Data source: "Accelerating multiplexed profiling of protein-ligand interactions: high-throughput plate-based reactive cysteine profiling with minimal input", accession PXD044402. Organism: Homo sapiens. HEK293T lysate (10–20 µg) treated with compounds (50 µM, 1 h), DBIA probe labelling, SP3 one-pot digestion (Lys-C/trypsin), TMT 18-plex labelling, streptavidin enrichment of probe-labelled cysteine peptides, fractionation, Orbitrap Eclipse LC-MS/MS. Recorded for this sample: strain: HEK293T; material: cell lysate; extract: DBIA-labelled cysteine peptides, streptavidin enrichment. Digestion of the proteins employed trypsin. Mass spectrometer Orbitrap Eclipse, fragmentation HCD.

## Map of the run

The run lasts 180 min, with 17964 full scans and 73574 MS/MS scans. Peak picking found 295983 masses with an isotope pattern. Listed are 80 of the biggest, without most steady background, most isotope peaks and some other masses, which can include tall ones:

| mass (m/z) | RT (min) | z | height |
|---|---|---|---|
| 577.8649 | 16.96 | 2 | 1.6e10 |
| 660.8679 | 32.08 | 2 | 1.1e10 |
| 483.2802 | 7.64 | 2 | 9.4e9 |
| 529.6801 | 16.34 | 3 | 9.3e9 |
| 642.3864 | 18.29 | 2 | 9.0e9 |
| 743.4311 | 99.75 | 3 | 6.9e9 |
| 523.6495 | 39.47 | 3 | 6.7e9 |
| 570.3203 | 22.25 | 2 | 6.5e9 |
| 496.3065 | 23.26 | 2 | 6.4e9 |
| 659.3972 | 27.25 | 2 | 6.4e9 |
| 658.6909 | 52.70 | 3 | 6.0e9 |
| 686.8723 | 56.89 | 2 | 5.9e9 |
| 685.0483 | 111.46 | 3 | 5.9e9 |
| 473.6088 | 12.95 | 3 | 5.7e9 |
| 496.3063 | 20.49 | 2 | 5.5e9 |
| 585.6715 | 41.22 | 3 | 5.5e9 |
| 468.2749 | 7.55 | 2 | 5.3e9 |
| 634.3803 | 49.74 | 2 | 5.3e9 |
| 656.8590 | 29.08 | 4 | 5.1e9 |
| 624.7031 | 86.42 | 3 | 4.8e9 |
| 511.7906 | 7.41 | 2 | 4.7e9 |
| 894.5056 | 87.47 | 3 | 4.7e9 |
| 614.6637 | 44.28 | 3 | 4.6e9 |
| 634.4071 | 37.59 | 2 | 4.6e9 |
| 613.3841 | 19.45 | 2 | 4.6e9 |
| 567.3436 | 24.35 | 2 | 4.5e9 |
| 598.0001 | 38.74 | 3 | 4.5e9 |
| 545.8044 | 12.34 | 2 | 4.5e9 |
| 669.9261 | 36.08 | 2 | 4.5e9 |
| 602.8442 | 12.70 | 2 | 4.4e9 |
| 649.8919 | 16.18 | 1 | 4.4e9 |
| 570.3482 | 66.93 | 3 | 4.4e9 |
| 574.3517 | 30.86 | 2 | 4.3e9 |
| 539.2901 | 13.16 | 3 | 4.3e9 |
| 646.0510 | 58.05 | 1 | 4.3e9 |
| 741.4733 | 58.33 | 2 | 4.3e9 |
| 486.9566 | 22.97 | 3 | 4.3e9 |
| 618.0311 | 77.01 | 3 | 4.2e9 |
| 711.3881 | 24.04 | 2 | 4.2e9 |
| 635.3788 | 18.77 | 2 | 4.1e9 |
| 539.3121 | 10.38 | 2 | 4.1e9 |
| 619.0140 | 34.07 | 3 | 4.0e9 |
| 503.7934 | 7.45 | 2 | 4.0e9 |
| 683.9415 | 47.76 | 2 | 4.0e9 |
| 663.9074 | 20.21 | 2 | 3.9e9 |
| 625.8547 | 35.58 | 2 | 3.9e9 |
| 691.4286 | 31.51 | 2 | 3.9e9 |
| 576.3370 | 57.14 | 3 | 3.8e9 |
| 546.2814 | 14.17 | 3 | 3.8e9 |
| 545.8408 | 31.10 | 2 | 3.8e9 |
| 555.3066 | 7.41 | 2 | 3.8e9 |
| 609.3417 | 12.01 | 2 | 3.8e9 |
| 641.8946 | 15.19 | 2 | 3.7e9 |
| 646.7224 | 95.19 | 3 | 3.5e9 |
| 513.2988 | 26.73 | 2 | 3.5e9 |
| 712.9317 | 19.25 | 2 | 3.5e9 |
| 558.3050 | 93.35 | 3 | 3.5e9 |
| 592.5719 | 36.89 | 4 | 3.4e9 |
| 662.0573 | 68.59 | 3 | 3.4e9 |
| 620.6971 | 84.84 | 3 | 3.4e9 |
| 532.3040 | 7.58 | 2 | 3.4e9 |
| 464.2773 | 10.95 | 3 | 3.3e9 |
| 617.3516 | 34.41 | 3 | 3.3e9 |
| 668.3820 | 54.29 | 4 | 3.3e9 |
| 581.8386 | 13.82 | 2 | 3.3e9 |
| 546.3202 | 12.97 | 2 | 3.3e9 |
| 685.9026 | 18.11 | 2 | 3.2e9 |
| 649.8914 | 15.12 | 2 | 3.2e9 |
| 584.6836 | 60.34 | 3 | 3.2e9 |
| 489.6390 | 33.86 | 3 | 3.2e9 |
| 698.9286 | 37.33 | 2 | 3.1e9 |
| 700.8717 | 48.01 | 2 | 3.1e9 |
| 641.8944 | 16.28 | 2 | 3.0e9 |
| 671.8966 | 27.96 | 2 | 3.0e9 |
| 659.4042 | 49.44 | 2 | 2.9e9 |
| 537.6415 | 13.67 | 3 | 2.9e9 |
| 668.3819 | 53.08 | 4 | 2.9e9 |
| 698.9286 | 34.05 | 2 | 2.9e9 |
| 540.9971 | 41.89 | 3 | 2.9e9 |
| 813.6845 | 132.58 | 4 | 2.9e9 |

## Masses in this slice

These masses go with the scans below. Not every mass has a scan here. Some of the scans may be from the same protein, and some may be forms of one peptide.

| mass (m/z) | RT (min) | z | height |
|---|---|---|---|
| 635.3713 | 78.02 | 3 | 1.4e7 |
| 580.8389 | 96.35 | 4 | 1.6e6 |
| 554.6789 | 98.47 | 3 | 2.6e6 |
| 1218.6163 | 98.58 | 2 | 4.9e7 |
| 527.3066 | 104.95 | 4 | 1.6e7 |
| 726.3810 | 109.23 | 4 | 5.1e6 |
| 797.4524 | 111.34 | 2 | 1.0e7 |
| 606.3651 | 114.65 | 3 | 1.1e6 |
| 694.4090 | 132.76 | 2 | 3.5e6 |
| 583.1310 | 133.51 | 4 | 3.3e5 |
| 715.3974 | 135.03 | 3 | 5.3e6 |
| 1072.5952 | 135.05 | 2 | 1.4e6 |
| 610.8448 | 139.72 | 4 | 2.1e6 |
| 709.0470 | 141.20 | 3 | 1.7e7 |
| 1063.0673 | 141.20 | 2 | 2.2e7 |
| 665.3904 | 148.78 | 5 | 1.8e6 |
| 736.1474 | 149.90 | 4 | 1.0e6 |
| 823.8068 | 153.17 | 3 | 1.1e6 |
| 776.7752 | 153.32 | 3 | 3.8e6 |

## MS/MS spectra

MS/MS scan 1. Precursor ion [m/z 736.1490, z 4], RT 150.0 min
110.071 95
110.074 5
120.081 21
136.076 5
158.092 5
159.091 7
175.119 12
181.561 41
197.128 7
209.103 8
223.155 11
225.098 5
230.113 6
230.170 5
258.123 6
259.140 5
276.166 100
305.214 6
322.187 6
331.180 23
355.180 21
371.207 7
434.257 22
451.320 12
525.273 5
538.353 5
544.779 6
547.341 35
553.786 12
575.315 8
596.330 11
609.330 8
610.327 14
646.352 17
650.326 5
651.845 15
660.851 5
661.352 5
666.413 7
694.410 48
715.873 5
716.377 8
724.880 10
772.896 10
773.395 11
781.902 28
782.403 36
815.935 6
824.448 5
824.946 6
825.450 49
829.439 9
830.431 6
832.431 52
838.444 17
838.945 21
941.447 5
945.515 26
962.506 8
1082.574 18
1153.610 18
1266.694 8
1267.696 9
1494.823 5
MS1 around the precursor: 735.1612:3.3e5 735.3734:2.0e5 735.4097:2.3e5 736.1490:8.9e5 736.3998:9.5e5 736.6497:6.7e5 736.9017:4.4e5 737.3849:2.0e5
Candidate: (+304.21)-EIFMHSGLTQNLLAHIWALADTR
How sure: 99%
Source protein: Epidermal growth factor receptor substrate 15-like 1 (EPS15L1, Q9UBC2)
What each peak is: 175.119 = y1 +R; 276.166 = y2 +T; 575.315 = y5 +LAD; 646.352 = y6 +A; 832.431 = y7 +W; 945.515 = y8 +I; 1082.574 = y9 +H; 1153.610 = y10 +A; 1266.694 = y11 +L; 434.257 = b1 +(+304.21)-E; 547.341 = b2 +I; 694.410 = b3 +F; 825.450 = b4 +M; 962.506 = b5 +H; 525.273 = b6^2 +S; 553.786 = b7^2 +G; 610.327 = b8^2 +L; 660.851 = b9^2 +T; 724.880 = b10^2 +Q; 781.902 = b11^2 +N; 838.444 = b12^2 +L; 158.092 = y1-NH3; 259.140 = y2-NH3; 544.779 = b7-H2O^2; 651.845 = b9-H2O^2; 715.873 = b10-H2O^2; 772.896 = b11-H2O^2; 773.395 = b11-NH3^2; 829.439 = b12-H2O^2; 666.413 = a3; 209.103 = int(AH); 225.098 = int(HS); 230.113 = int(TQ); 258.123 = int(WA); 322.187 = int(LAH); 371.207 = int(IWA); 110.071 = imm. H; 120.081 = imm. F; 159.091 = imm. W; 305.214 = cleaved tag; 661.352 = b9^2+i; 716.377 = b10-H2O^2+i; 782.403 = b11^2+i; 838.945 = b12^2+i; 1267.696 = y11+i

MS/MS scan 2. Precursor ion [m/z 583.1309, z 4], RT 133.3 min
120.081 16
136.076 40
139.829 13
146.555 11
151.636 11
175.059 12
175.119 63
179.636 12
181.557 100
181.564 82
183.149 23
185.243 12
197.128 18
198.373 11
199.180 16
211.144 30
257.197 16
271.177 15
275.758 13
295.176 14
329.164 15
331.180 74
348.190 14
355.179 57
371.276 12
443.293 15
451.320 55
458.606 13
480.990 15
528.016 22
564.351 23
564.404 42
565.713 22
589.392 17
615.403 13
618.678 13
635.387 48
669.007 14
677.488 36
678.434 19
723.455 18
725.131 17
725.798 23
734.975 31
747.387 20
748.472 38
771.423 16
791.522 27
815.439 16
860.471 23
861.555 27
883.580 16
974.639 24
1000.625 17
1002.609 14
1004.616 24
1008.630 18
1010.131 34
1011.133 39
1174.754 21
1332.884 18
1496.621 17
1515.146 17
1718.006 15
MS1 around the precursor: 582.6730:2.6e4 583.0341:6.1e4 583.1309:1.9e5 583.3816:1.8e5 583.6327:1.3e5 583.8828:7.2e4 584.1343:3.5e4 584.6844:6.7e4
Candidate: (+304.21)-RVYK(+304.21)SLLLLAYLIR
How sure: 99%
Source protein: Clathrin interactor 1 (CLINT1, Q14677)
What each peak is: 175.119 = y1 +R; 564.351 = y4 +YLI; 635.387 = y5 +A; 748.472 = y6 +L; 861.555 = y7 +L; 974.639 = y8 +L; 1174.754 = y10 +SL; 678.434 = b6^2; 734.975 = b7^2 +L; 791.522 = b8^2 +L; 528.016 = b8^3; 565.713 = b9^3 +L; 883.580 = b10^2 +A; 589.392 = b10^3; 271.177 = y2-NH3; 348.190 = int(LAY); 136.076 = imm. Y

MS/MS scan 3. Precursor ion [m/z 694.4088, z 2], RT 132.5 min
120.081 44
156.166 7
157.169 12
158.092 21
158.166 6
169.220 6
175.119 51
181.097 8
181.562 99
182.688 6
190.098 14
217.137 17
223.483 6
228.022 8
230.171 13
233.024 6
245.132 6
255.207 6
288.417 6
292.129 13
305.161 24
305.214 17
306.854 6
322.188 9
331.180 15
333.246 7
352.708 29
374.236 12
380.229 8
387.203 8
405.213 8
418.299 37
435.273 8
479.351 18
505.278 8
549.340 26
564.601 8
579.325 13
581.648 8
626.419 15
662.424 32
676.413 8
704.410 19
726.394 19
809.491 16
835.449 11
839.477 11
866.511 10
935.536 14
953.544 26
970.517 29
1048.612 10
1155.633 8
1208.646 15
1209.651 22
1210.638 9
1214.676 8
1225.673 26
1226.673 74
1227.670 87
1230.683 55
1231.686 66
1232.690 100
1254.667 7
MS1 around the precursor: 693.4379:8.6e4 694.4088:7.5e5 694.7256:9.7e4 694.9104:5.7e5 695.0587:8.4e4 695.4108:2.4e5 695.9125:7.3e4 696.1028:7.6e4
Candidate: (+304.21)-LMLFGSIFR
How sure: 99%
Source protein: Putative ATP-dependent RNA helicase DHX57 (DHX57, Q6P158)
What each peak is: 175.119 = y1 +R; 322.188 = y2 +F; 435.273 = y3 +I; 579.325 = y5 +GS; 726.394 = y6 +F; 839.477 = y7 +L; 970.517 = y8 +M; 418.299 = b1 +(+304.21)-L; 549.340 = b2 +M; 662.424 = b3 +L; 809.491 = b4 +F; 866.511 = b5 +G; 953.544 = b6 +S; 158.092 = y1-NH3; 305.161 = y2-NH3; 505.278 = y4-NH3; 935.536 = b6-H2O; 1048.612 = b7-H2O; 292.129 = int(FGS); 405.213 = int(LFGS); 120.081 = imm. F; 305.214 = cleaved tag

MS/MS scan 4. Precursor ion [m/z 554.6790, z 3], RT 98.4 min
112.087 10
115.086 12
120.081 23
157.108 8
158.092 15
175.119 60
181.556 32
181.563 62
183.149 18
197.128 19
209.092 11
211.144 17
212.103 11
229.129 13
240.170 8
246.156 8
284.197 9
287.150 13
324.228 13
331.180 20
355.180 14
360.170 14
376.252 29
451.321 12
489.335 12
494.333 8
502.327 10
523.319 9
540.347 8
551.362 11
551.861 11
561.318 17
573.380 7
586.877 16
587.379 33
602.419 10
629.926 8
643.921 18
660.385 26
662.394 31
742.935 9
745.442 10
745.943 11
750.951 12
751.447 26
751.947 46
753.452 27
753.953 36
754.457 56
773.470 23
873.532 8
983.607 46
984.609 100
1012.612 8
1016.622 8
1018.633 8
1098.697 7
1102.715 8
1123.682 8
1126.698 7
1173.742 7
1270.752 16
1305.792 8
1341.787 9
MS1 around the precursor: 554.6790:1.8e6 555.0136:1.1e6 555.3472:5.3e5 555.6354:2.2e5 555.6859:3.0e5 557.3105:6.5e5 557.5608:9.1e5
Candidate: (+304.21)-AFRPIIVALMAR
How sure: 99%
Source protein: All trans-polyprenyl-diphosphate synthase PDSS1 (PDSS1, Q5T2R2)
What each peak is: 175.119 = y1 +R; 246.156 = y2 +A; 561.318 = y5 +ALM; 660.385 = y6 +V; 773.470 = y7 +I; 983.607 = y9 +PI; 376.252 = b1 +(+304.21)-A; 523.319 = b2 +F; 551.362 = b7^2; 586.877 = b8^2 +A; 157.108 = y1-H2O; 158.092 = y1-NH3; 229.129 = y2-NH3; 360.170 = y3-NH3; 662.394 = b3-NH3; 284.197 = int(IVA); 324.228 = int(PII); 494.333 = int(PIIVA); 112.087 = imm. R-NH3; 120.081 = imm. F; 551.861 = b7^2+i

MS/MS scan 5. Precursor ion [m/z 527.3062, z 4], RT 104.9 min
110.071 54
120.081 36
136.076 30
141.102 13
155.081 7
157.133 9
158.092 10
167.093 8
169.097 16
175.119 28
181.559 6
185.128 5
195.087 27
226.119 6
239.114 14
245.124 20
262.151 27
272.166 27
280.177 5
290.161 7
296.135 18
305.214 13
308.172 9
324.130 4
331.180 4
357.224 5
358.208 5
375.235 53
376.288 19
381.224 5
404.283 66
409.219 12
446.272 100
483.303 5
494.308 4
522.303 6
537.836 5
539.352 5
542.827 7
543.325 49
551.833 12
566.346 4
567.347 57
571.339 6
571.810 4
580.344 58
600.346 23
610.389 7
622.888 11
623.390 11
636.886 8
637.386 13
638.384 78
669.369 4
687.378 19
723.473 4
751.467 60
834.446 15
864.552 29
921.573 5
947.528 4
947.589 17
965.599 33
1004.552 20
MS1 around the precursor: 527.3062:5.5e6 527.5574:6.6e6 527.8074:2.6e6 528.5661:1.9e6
Candidate: (+304.21)-VYAILTHGIFSGPAISR
How sure: 99%
Source protein: Ribose-phosphate pyrophosphokinase 1 (PRPS1, P60891) (or a close relative)
What each peak is: 175.119 = y1 +R; 262.151 = y2 +S; 375.235 = y3 +I; 446.272 = y4 +A; 543.325 = y5 +P; 272.166 = y5^2; 600.346 = y6 +G; 687.378 = y7 +S; 834.446 = y8 +F; 947.528 = y9 +I; 1004.552 = y10 +G; 404.283 = b1 +(+304.21)-V; 567.347 = b2 +Y; 638.384 = b3 +A; 751.467 = b4 +I; 864.552 = b5 +L; 965.599 = b6 +T; 551.833 = b7^2 +H; 580.344 = b8^2 +G; 636.886 = b9^2 +I; 158.092 = y1-NH3; 245.124 = y2-NH3; 357.224 = y3-H2O; 358.208 = y3-NH3; 669.369 = y7-H2O; 947.589 = b6-H2O; 542.827 = b7-H2O^2; 571.339 = b8-H2O^2; 376.288 = a1; 539.352 = a2; 610.389 = a3; 723.473 = a4; 141.102 = int(PA-CO); 155.081 = int(GP); 157.133 = int(AI-CO); 167.093 = int(HG-CO); 169.097 = int(PA); 185.128 = int(AI); 195.087 = int(HG); 226.119 = int(GPA); 239.114 = int(TH); 296.135 = int(THG); 308.172 = int(HGI); 409.219 = int(LTHG); 110.071 = imm. H; 120.081 = imm. F; 136.076 = imm. Y; 305.214 = cleaved tag; 637.386 = b9^2+i

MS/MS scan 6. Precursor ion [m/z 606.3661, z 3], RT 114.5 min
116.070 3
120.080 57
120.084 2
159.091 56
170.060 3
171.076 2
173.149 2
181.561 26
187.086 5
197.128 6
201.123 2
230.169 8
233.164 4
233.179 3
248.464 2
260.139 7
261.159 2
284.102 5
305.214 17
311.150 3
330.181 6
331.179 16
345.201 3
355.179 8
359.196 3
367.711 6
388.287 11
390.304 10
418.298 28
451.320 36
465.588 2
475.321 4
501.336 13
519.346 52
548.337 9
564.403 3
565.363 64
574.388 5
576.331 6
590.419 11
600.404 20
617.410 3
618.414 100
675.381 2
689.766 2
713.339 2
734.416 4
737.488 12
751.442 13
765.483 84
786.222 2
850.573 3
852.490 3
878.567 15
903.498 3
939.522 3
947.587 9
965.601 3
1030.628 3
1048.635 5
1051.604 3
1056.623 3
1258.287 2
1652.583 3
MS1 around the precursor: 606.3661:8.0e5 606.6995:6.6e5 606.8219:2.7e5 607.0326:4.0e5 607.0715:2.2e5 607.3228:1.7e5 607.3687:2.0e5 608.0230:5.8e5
Candidate: (+304.21)-ITVFLSTWNK(+304.21)
How sure: 99%
Source protein: E3 ubiquitin-protein ligase RNF213 (RNF213, Q63HN8)
What each peak is: 451.320 = y1 +K(+304.21); 565.363 = y2 +N; 751.442 = y3 +W; 852.490 = y4 +T; 939.522 = y5 +S; 418.298 = b1 +(+304.21)-I; 519.346 = b2 +T; 618.414 = b3 +V; 765.483 = b4 +F; 878.567 = b5 +L; 965.601 = b6 +S; 548.337 = y2-NH3; 734.416 = y3-NH3; 367.711 = y3-NH3^2; 501.336 = b2-H2O; 600.404 = b3-H2O; 947.587 = b6-H2O; 1048.635 = b7-H2O; 390.304 = a1; 590.419 = a3; 737.488 = a4; 850.573 = a5; 201.123 = int(TV); 233.164 = int(FL-CO); 261.159 = int(FL); 120.080 = imm. F; 159.091 = imm. W; 305.214 = cleaved tag

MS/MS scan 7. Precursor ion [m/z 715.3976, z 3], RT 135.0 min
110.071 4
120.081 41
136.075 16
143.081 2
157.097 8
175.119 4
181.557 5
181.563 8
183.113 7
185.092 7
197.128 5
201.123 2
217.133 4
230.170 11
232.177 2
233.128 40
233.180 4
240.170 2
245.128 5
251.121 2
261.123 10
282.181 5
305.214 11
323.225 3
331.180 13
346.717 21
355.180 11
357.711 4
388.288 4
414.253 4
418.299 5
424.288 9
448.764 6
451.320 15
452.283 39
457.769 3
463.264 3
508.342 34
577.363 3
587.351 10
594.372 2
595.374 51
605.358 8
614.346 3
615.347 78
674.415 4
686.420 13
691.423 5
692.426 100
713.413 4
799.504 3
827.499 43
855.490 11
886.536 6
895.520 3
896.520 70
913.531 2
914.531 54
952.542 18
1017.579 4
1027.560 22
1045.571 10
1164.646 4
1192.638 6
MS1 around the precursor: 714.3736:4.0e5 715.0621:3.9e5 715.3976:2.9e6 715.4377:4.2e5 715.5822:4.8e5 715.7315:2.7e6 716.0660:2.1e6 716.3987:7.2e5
Candidate: (+304.21)-FYVLSMFPYPSGK(+304.21)
How sure: 99%
Source protein: Leucine--tRNA ligase, mitochondrial (LARS2, Q15031)
What each peak is: 451.320 = y1 +K(+304.21); 508.342 = y2 +G; 595.374 = y3 +S; 692.426 = y4 +P; 346.717 = y4^2; 855.490 = y5 +Y; 952.542 = y6 +P; 452.283 = b1 +(+304.21)-F; 615.347 = b2 +Y; 827.499 = b4 +VL; 914.531 = b5 +S; 1045.571 = b6 +M; 1192.638 = b7 +F; 577.363 = y3-H2O; 674.415 = y4-H2O; 896.520 = b5-H2O; 1027.560 = b6-H2O; 424.288 = a1; 587.351 = a2; 686.420 = a3; 799.504 = a4; 886.536 = a5; 1017.579 = a6; 1164.646 = a7; 157.097 = int(PS-CO); 183.113 = int(LS-H2O); 185.092 = int(PS); 201.123 = int(LS); 217.133 = int(FP-CO); 233.128 = int(PY-CO); 245.128 = int(FP); 261.123 = int(PY); 120.081 = imm. F; 136.075 = imm. Y; 305.214 = cleaved tag

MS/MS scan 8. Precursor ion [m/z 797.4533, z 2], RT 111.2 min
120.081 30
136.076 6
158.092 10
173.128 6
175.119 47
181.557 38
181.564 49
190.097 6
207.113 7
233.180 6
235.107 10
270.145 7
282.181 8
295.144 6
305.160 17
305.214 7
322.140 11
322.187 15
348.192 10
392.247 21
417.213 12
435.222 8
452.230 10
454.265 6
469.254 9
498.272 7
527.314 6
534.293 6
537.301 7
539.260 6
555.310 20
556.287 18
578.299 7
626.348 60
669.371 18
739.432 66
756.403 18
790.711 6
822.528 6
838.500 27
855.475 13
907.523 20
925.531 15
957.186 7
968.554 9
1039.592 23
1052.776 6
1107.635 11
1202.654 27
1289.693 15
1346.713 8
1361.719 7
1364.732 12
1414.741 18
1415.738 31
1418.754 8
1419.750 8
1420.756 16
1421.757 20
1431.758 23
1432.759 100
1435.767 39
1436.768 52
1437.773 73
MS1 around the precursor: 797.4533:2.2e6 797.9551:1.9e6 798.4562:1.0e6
Candidate: (+304.21)-SYALVSLSFFR
How sure: 99%
Source protein: Insulin receptor (INSR, P06213)
What each peak is: 175.119 = y1 +R; 322.187 = y2 +F; 469.254 = y3 +F; 556.287 = y4 +S; 669.371 = y5 +L; 756.403 = y6 +S; 855.475 = y7 +V; 968.554 = y8 +L; 1039.592 = y9 +A; 1202.654 = y10 +Y; 392.247 = b1 +(+304.21)-S; 555.310 = b2 +Y; 626.348 = b3 +A; 739.432 = b4 +L; 838.500 = b5 +V; 925.531 = b6 +S; 158.092 = y1-NH3; 305.160 = y2-NH3; 452.230 = y3-NH3; 539.260 = y4-NH3; 537.301 = b2-H2O; 907.523 = b6-H2O; 1107.635 = b8-H2O; 527.314 = a2; 207.113 = int(YA-CO); 235.107 = int(YA); 295.144 = int(FF); 348.192 = int(YAL); 435.222 = int(SLSF); 120.081 = imm. F; 136.076 = imm. Y; 305.214 = cleaved tag

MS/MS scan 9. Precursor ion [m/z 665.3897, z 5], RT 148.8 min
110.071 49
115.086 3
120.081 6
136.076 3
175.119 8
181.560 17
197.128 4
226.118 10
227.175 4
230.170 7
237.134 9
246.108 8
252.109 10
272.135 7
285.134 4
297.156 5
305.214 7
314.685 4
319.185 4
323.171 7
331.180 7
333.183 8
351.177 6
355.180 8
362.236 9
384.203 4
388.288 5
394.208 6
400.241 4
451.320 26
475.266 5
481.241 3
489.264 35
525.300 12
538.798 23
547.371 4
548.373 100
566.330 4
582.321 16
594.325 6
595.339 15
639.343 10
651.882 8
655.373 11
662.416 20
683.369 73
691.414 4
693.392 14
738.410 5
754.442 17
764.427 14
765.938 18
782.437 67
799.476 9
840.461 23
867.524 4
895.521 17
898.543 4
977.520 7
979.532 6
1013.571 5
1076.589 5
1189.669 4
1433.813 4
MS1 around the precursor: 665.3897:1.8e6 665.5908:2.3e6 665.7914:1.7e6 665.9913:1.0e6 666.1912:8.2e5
Candidate: (+304.21)-GYGTVIPPQASLVFHVLLIDVHNPK(+304.21)
How sure: 99%
Source protein: Peptidyl-prolyl cis-trans isomerase FKBP10 (FKBP10, Q96AY3)
What each peak is: 451.320 = y1 +K(+304.21); 548.373 = y2 +P; 662.416 = y3 +N; 799.476 = y4 +H; 400.241 = y4^2; 898.543 = y5 +V; 1013.571 = y6 +D; 362.236 = b1 +(+304.21)-G; 525.300 = b2 +Y; 582.321 = b3 +G; 683.369 = b4 +T; 782.437 = b5 +V; 895.521 = b6 +I; 764.427 = b5-H2O; 655.373 = a4; 754.442 = a5; 867.524 = a6; 226.118 = int(PQ); 227.175 = int(LL); 237.134 = int(HV); 252.109 = int(HN); 285.134 = int(FH); 297.156 = int(PQA); 323.171 = int(PPQ); 351.177 = int(VHN); 384.203 = int(VFH); 394.208 = int(PPQA); 481.241 = int(PPQAS); 594.325 = int(PPQASL); 110.071 = imm. H; 120.081 = imm. F; 136.076 = imm. Y; 305.214 = cleaved tag

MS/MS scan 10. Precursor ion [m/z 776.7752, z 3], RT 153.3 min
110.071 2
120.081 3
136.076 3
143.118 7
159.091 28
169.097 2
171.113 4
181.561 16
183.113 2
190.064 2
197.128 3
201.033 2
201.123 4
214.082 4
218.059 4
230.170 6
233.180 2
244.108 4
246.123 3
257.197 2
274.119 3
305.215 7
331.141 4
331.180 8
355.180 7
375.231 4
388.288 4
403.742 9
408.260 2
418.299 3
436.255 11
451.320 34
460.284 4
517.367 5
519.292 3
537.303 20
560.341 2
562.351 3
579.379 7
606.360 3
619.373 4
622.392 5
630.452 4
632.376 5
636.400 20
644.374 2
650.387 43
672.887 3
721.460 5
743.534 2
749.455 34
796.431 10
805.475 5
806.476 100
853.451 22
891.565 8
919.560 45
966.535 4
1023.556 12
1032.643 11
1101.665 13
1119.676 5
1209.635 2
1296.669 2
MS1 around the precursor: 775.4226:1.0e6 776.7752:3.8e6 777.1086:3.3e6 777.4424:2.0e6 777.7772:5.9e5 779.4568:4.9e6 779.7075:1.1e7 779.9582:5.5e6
Candidate: (+304.21)-MTLVGIISWGLGC(+57.02)GQK(+304.21)
How sure: 99%
Source protein: Tissue-type plasminogen activator (PLAT, P00750)
What each peak is: 451.320 = y1 +K(+304.21); 579.379 = y2 +Q; 636.400 = y3 +G; 796.431 = y4 +C(+57.02); 853.451 = y5 +G; 966.535 = y6 +L; 1023.556 = y7 +G; 1209.635 = y8 +W; 1296.669 = y9 +S; 436.255 = b1 +(+304.21)-M; 537.303 = b2 +T; 650.387 = b3 +L; 749.455 = b4 +V; 806.476 = b5 +G; 919.560 = b6 +I; 1032.643 = b7 +I; 1119.676 = b8 +S; 562.351 = y2-NH3; 619.373 = y3-NH3; 519.292 = b2-H2O; 632.376 = b3-H2O; 1101.665 = b8-H2O; 408.260 = a1; 622.392 = a3; 721.460 = a4; 891.565 = a6; 143.118 = int(GI-CO); 171.113 = int(GI); 183.113 = int(IS-H2O); 190.064 = int(GC(+57.02)-CO); 201.123 = int(IS); 218.059 = int(GC(+57.02)); 244.108 = int(WG); 246.123 = int(SW-CO); 274.119 = int(SW); 331.141 = int(SWG); 159.091 = imm. W; 305.215 = cleaved tag

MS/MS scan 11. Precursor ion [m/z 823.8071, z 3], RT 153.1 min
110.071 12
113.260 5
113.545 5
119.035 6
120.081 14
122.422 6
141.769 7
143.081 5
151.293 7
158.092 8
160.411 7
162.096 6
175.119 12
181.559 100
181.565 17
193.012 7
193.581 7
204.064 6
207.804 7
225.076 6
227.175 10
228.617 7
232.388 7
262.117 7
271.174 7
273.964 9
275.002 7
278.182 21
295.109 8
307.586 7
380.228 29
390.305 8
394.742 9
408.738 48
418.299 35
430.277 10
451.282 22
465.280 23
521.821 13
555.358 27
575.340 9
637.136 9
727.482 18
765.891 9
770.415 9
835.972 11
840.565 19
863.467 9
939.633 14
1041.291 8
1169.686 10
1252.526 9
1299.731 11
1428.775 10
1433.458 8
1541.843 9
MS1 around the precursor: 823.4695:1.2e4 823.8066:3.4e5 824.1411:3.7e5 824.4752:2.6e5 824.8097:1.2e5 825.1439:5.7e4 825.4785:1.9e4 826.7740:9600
Candidate: (+304.21)-IHFGGLIEEDDVILLAAALR
How sure: 99%
Source protein: Monofunctional C1-tetrahydrofolate synthase, mitochondrial (MTHFD1L, Q6UB35)
What each peak is: 175.119 = y1 +R; 430.277 = y4 +AAL; 727.482 = y7 +LLA; 840.565 = y8 +I; 939.633 = y9 +V; 1169.686 = y11 +DD; 418.299 = b1 +(+304.21)-I; 555.358 = b2 +H; 278.182 = b2^2; 380.228 = b4^2 +FG; 408.738 = b5^2 +G; 465.280 = b6^2 +L; 521.821 = b7^2 +I; 765.891 = b11^2; 158.092 = y1-NH3; 271.174 = y2-NH3; 390.305 = a1; 143.081 = int(AA); 227.175 = int(LI); 262.117 = int(FGG); 110.071 = imm. H; 120.081 = imm. F

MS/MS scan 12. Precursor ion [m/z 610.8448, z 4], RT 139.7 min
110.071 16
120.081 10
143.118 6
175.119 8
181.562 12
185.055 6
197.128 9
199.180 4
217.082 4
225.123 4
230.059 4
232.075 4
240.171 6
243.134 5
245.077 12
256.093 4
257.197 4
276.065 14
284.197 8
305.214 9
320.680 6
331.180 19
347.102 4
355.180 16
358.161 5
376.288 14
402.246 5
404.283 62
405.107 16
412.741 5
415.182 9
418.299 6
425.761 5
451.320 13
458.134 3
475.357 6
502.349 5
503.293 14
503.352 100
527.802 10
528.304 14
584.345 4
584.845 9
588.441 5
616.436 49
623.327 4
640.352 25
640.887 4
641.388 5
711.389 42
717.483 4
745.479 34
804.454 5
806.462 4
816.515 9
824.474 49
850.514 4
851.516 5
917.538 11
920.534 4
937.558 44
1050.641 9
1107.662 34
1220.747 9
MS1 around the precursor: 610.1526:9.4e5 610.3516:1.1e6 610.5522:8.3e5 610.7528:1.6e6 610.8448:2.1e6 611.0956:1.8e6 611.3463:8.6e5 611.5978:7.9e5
Candidate: (+304.21)-VVIEAC(+57.02)DELGIILAHTNLR
How sure: 99%
Source protein: Bifunctional purine biosynthesis protein ATIC (ATIC, P31939)
What each peak is: 175.119 = y1 +R; 402.246 = y3 +NL; 503.293 = y4 +T; 640.352 = y5 +H; 320.680 = y5^2; 711.389 = y6 +A; 824.474 = y7 +L; 412.741 = y7^2; 937.558 = y8 +I; 1050.641 = y9 +I; 1107.662 = y10 +G; 1220.747 = y11 +L; 404.283 = b1 +(+304.21)-V; 503.352 = b2 +V; 616.436 = b3 +I; 745.479 = b4 +E; 816.515 = b5 +A; 623.327 = y5-NH3; 806.462 = y7-H2O; 920.534 = y8-NH3; 376.288 = a1; 475.357 = a2; 588.441 = a3; 717.483 = a4; 217.082 = int(DE-CO); 225.123 = int(IE-H2O); 232.075 = int(AC(+57.02)); 243.134 = int(IE); 245.077 = int(DE); 276.065 = int(C(+57.02)D); 284.197 = int(LGI); 347.102 = int(AC(+57.02)D); 358.161 = int(DEL); 405.107 = int(C(+57.02)DE); 415.182 = int(DELG); 110.071 = imm. H; 305.214 = cleaved tag

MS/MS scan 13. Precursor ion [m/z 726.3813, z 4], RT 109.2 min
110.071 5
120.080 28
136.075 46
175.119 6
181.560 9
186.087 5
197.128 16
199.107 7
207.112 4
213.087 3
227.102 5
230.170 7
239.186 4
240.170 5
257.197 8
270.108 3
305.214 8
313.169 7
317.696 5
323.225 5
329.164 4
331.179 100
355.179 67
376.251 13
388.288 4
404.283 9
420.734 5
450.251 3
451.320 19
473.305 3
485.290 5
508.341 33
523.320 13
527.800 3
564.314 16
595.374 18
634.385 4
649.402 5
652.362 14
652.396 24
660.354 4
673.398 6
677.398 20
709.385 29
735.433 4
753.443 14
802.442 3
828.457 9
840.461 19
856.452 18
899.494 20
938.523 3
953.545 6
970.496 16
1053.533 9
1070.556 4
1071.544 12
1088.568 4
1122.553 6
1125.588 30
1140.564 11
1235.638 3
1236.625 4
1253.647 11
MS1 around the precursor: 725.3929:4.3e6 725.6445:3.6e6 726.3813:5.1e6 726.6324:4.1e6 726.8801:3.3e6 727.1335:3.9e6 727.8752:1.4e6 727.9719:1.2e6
Candidate: (+304.21)-VC(+57.02)LYLTSC(+57.02)VNYVPEPENSALLR isolated at M+1
How sure: 85%
Alternatives: something unlisted (prob. 15%)
Source protein: 26S proteasome non-ATPase regulatory subunit 2 (PSMD2, Q13200)
What each peak is: 175.119 = y1 +R; 673.398 = y6; 802.442 = y7 +E; 899.494 = y8 +P; 450.251 = y8^2; 1125.588 = y10 +PE; 404.283 = b1 +(+304.21)-V; 564.314 = b2 +C(+57.02); 677.398 = b3 +L; 840.461 = b4 +Y; 953.545 = b5 +L; 649.402 = a3; 136.075 = imm. Y; 305.214 = cleaved tag

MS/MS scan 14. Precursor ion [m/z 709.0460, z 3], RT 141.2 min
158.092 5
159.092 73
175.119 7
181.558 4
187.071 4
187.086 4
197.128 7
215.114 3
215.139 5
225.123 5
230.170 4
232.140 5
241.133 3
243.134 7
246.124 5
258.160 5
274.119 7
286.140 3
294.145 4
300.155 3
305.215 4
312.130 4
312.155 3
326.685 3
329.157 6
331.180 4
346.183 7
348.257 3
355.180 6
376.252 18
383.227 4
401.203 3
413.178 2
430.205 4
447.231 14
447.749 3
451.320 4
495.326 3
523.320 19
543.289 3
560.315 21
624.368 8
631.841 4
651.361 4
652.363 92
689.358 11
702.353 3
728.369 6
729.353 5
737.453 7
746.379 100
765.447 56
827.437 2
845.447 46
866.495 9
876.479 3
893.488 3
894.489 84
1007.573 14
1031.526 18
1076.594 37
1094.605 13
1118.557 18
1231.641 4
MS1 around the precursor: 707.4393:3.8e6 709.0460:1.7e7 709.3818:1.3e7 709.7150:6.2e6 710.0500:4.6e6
Candidate: (+304.21)-AFELELSWVGELTNGR
How sure: 99%
Source protein: Proteasome subunit alpha type-3 (PSMA3, P25788)
What each peak is: 175.119 = y1 +R; 232.140 = y2 +G; 346.183 = y3 +N; 447.231 = y4 +T; 560.315 = y5 +L; 689.358 = y6 +E; 746.379 = y7 +G; 845.447 = y8 +V; 1031.526 = y9 +W; 1118.557 = y10 +S; 1231.641 = y11 +L; 376.252 = b1 +(+304.21)-A; 523.320 = b2 +F; 652.363 = b3 +E; 765.447 = b4 +L; 894.489 = b5 +E; 1007.573 = b6 +L; 1094.605 = b7 +S; 158.092 = y1-NH3; 215.114 = y2-NH3; 329.157 = y3-NH3; 430.205 = y4-NH3; 543.289 = y5-NH3; 728.369 = y7-H2O; 729.353 = y7-NH3; 827.437 = y8-H2O; 876.479 = b5-H2O; 1076.594 = b7-H2O; 348.257 = a1; 495.326 = a2; 624.368 = a3; 737.453 = a4; 866.495 = a5; 187.071 = int(GE); 197.128 = int(LT-H2O); 215.139 = int(LT); 225.123 = int(EL-H2O); 243.134 = int(EL); 246.124 = int(SW-CO); 274.119 = int(SW); 286.140 = int(VGE); 300.155 = int(GEL); 401.203 = int(GELT); 159.092 = imm. W; 305.215 = cleaved tag

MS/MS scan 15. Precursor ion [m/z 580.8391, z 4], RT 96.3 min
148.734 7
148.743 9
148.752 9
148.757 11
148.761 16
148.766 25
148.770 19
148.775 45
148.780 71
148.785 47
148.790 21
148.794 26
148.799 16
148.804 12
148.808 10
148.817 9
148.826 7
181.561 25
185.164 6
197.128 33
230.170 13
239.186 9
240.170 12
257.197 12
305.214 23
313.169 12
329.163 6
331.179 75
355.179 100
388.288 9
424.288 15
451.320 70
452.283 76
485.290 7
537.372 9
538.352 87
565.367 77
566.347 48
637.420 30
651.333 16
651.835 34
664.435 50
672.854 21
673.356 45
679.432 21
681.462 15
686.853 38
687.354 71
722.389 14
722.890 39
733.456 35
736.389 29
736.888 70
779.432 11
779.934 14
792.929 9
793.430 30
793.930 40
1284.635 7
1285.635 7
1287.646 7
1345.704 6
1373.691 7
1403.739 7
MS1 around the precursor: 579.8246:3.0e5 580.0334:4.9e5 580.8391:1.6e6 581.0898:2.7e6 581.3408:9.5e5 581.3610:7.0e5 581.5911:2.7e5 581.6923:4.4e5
Candidate: (+304.21)-FQFLYDVQVPIVDK(+304.21) isolated at M+1
How sure: 50%
Alternatives: something unlisted (prob. 50%)
Source protein: Monofunctional C1-tetrahydrofolate synthase, mitochondrial (MTHFD1L, Q6UB35), if the peptide is right
What each peak is: 451.320 = y1 +K(+304.21); 566.347 = y2 +D; 452.283 = b1 +(+304.21)-F; 1345.704 = b8; 424.288 = a1; 305.214 = cleaved tag

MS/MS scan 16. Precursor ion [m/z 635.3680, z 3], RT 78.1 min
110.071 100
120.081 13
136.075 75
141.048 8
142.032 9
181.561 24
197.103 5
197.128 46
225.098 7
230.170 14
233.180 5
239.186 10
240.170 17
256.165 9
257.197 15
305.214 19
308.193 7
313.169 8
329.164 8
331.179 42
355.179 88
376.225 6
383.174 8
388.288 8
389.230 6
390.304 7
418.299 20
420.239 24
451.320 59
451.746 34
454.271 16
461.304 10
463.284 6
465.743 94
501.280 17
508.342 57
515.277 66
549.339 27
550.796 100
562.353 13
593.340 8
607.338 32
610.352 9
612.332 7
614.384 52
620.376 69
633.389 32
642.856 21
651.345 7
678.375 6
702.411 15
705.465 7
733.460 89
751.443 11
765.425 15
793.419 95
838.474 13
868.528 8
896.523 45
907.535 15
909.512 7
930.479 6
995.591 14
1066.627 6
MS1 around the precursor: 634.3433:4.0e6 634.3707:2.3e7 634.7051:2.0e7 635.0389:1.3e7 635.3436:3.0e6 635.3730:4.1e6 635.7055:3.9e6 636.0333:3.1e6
Candidate: (+304.21)-LMALYVASHYK(+304.21)
How sure: 99%
Source protein: RNA cytidine acetyltransferase (NAT10, Q9H0A0)
What each peak is: 451.320 = y1 +K(+304.21); 614.384 = y2 +Y; 751.443 = y3 +H; 376.225 = y3^2; 838.474 = y4 +S; 909.512 = y5 +A; 418.299 = b1 +(+304.21)-L; 549.339 = b2 +M; 620.376 = b3 +A; 733.460 = b4 +L; 896.523 = b5 +Y; 995.591 = b6 +V; 1066.627 = b7 +A; 390.304 = a1; 705.465 = a4; 868.528 = a5; 110.071 = imm. H; 136.075 = imm. Y; 305.214 = cleaved tag

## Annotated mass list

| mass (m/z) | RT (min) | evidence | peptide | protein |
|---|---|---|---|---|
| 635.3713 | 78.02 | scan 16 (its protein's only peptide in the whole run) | (+304.21)-LMALYVASHYK(+304.21) | NAT10 (rests on one peptide) |
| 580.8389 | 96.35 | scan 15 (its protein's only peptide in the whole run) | (+304.21)-FQFLYDVQVPIVDK(+304.21) isolated at M+1 (uncertain) | MTHFD1L, if the peptide is right (rests on one peptide) |
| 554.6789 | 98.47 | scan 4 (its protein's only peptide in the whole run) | (+304.21)-AFRPIIVALMAR | PDSS1 (rests on one peptide) |
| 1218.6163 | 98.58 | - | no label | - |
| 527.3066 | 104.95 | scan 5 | (+304.21)-VYAILTHGIFSGPAISR | PRPS1 (or a close relative) |
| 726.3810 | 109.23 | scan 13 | (+304.21)-VC(+57.02)LYLTSC(+57.02)VNYVPEPENSALLR isolated at M+1 | PSMD2 |
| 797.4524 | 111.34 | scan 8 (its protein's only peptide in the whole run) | (+304.21)-SYALVSLSFFR | INSR (rests on one peptide) |
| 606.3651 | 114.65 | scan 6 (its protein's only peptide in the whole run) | (+304.21)-ITVFLSTWNK(+304.21) | RNF213 (rests on one peptide) |
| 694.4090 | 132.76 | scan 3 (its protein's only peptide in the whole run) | (+304.21)-LMLFGSIFR | DHX57 (rests on one peptide) |
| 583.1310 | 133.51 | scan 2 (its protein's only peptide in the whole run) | (+304.21)-RVYK(+304.21)SLLLLAYLIR | CLINT1 (rests on one peptide) |
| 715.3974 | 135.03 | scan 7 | (+304.21)-FYVLSMFPYPSGK(+304.21) | LARS2 |
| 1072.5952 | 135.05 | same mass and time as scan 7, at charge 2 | (+304.21)-FYVLSMFPYPSGK(+304.21) | LARS2 |
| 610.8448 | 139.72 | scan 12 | (+304.21)-VVIEAC(+57.02)DELGIILAHTNLR | ATIC |
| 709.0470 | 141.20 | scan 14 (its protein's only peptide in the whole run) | (+304.21)-AFELELSWVGELTNGR | PSMA3 (rests on one peptide) |
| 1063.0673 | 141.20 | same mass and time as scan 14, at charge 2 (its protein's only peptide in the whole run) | (+304.21)-AFELELSWVGELTNGR | PSMA3 (rests on one peptide) |
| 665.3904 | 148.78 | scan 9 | (+304.21)-GYGTVIPPQASLVFHVLLIDVHNPK(+304.21) | FKBP10 |
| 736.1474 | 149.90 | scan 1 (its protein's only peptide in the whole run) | (+304.21)-EIFMHSGLTQNLLAHIWALADTR | EPS15L1 (rests on one peptide) |
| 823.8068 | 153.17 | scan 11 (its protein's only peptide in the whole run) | (+304.21)-IHFGGLIEEDDVILLAAALR | MTHFD1L (rests on one peptide) |
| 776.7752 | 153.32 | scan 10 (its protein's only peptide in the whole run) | (+304.21)-MTLVGIISWGLGC(+57.02)GQK(+304.21) | PLAT (rests on one peptide) |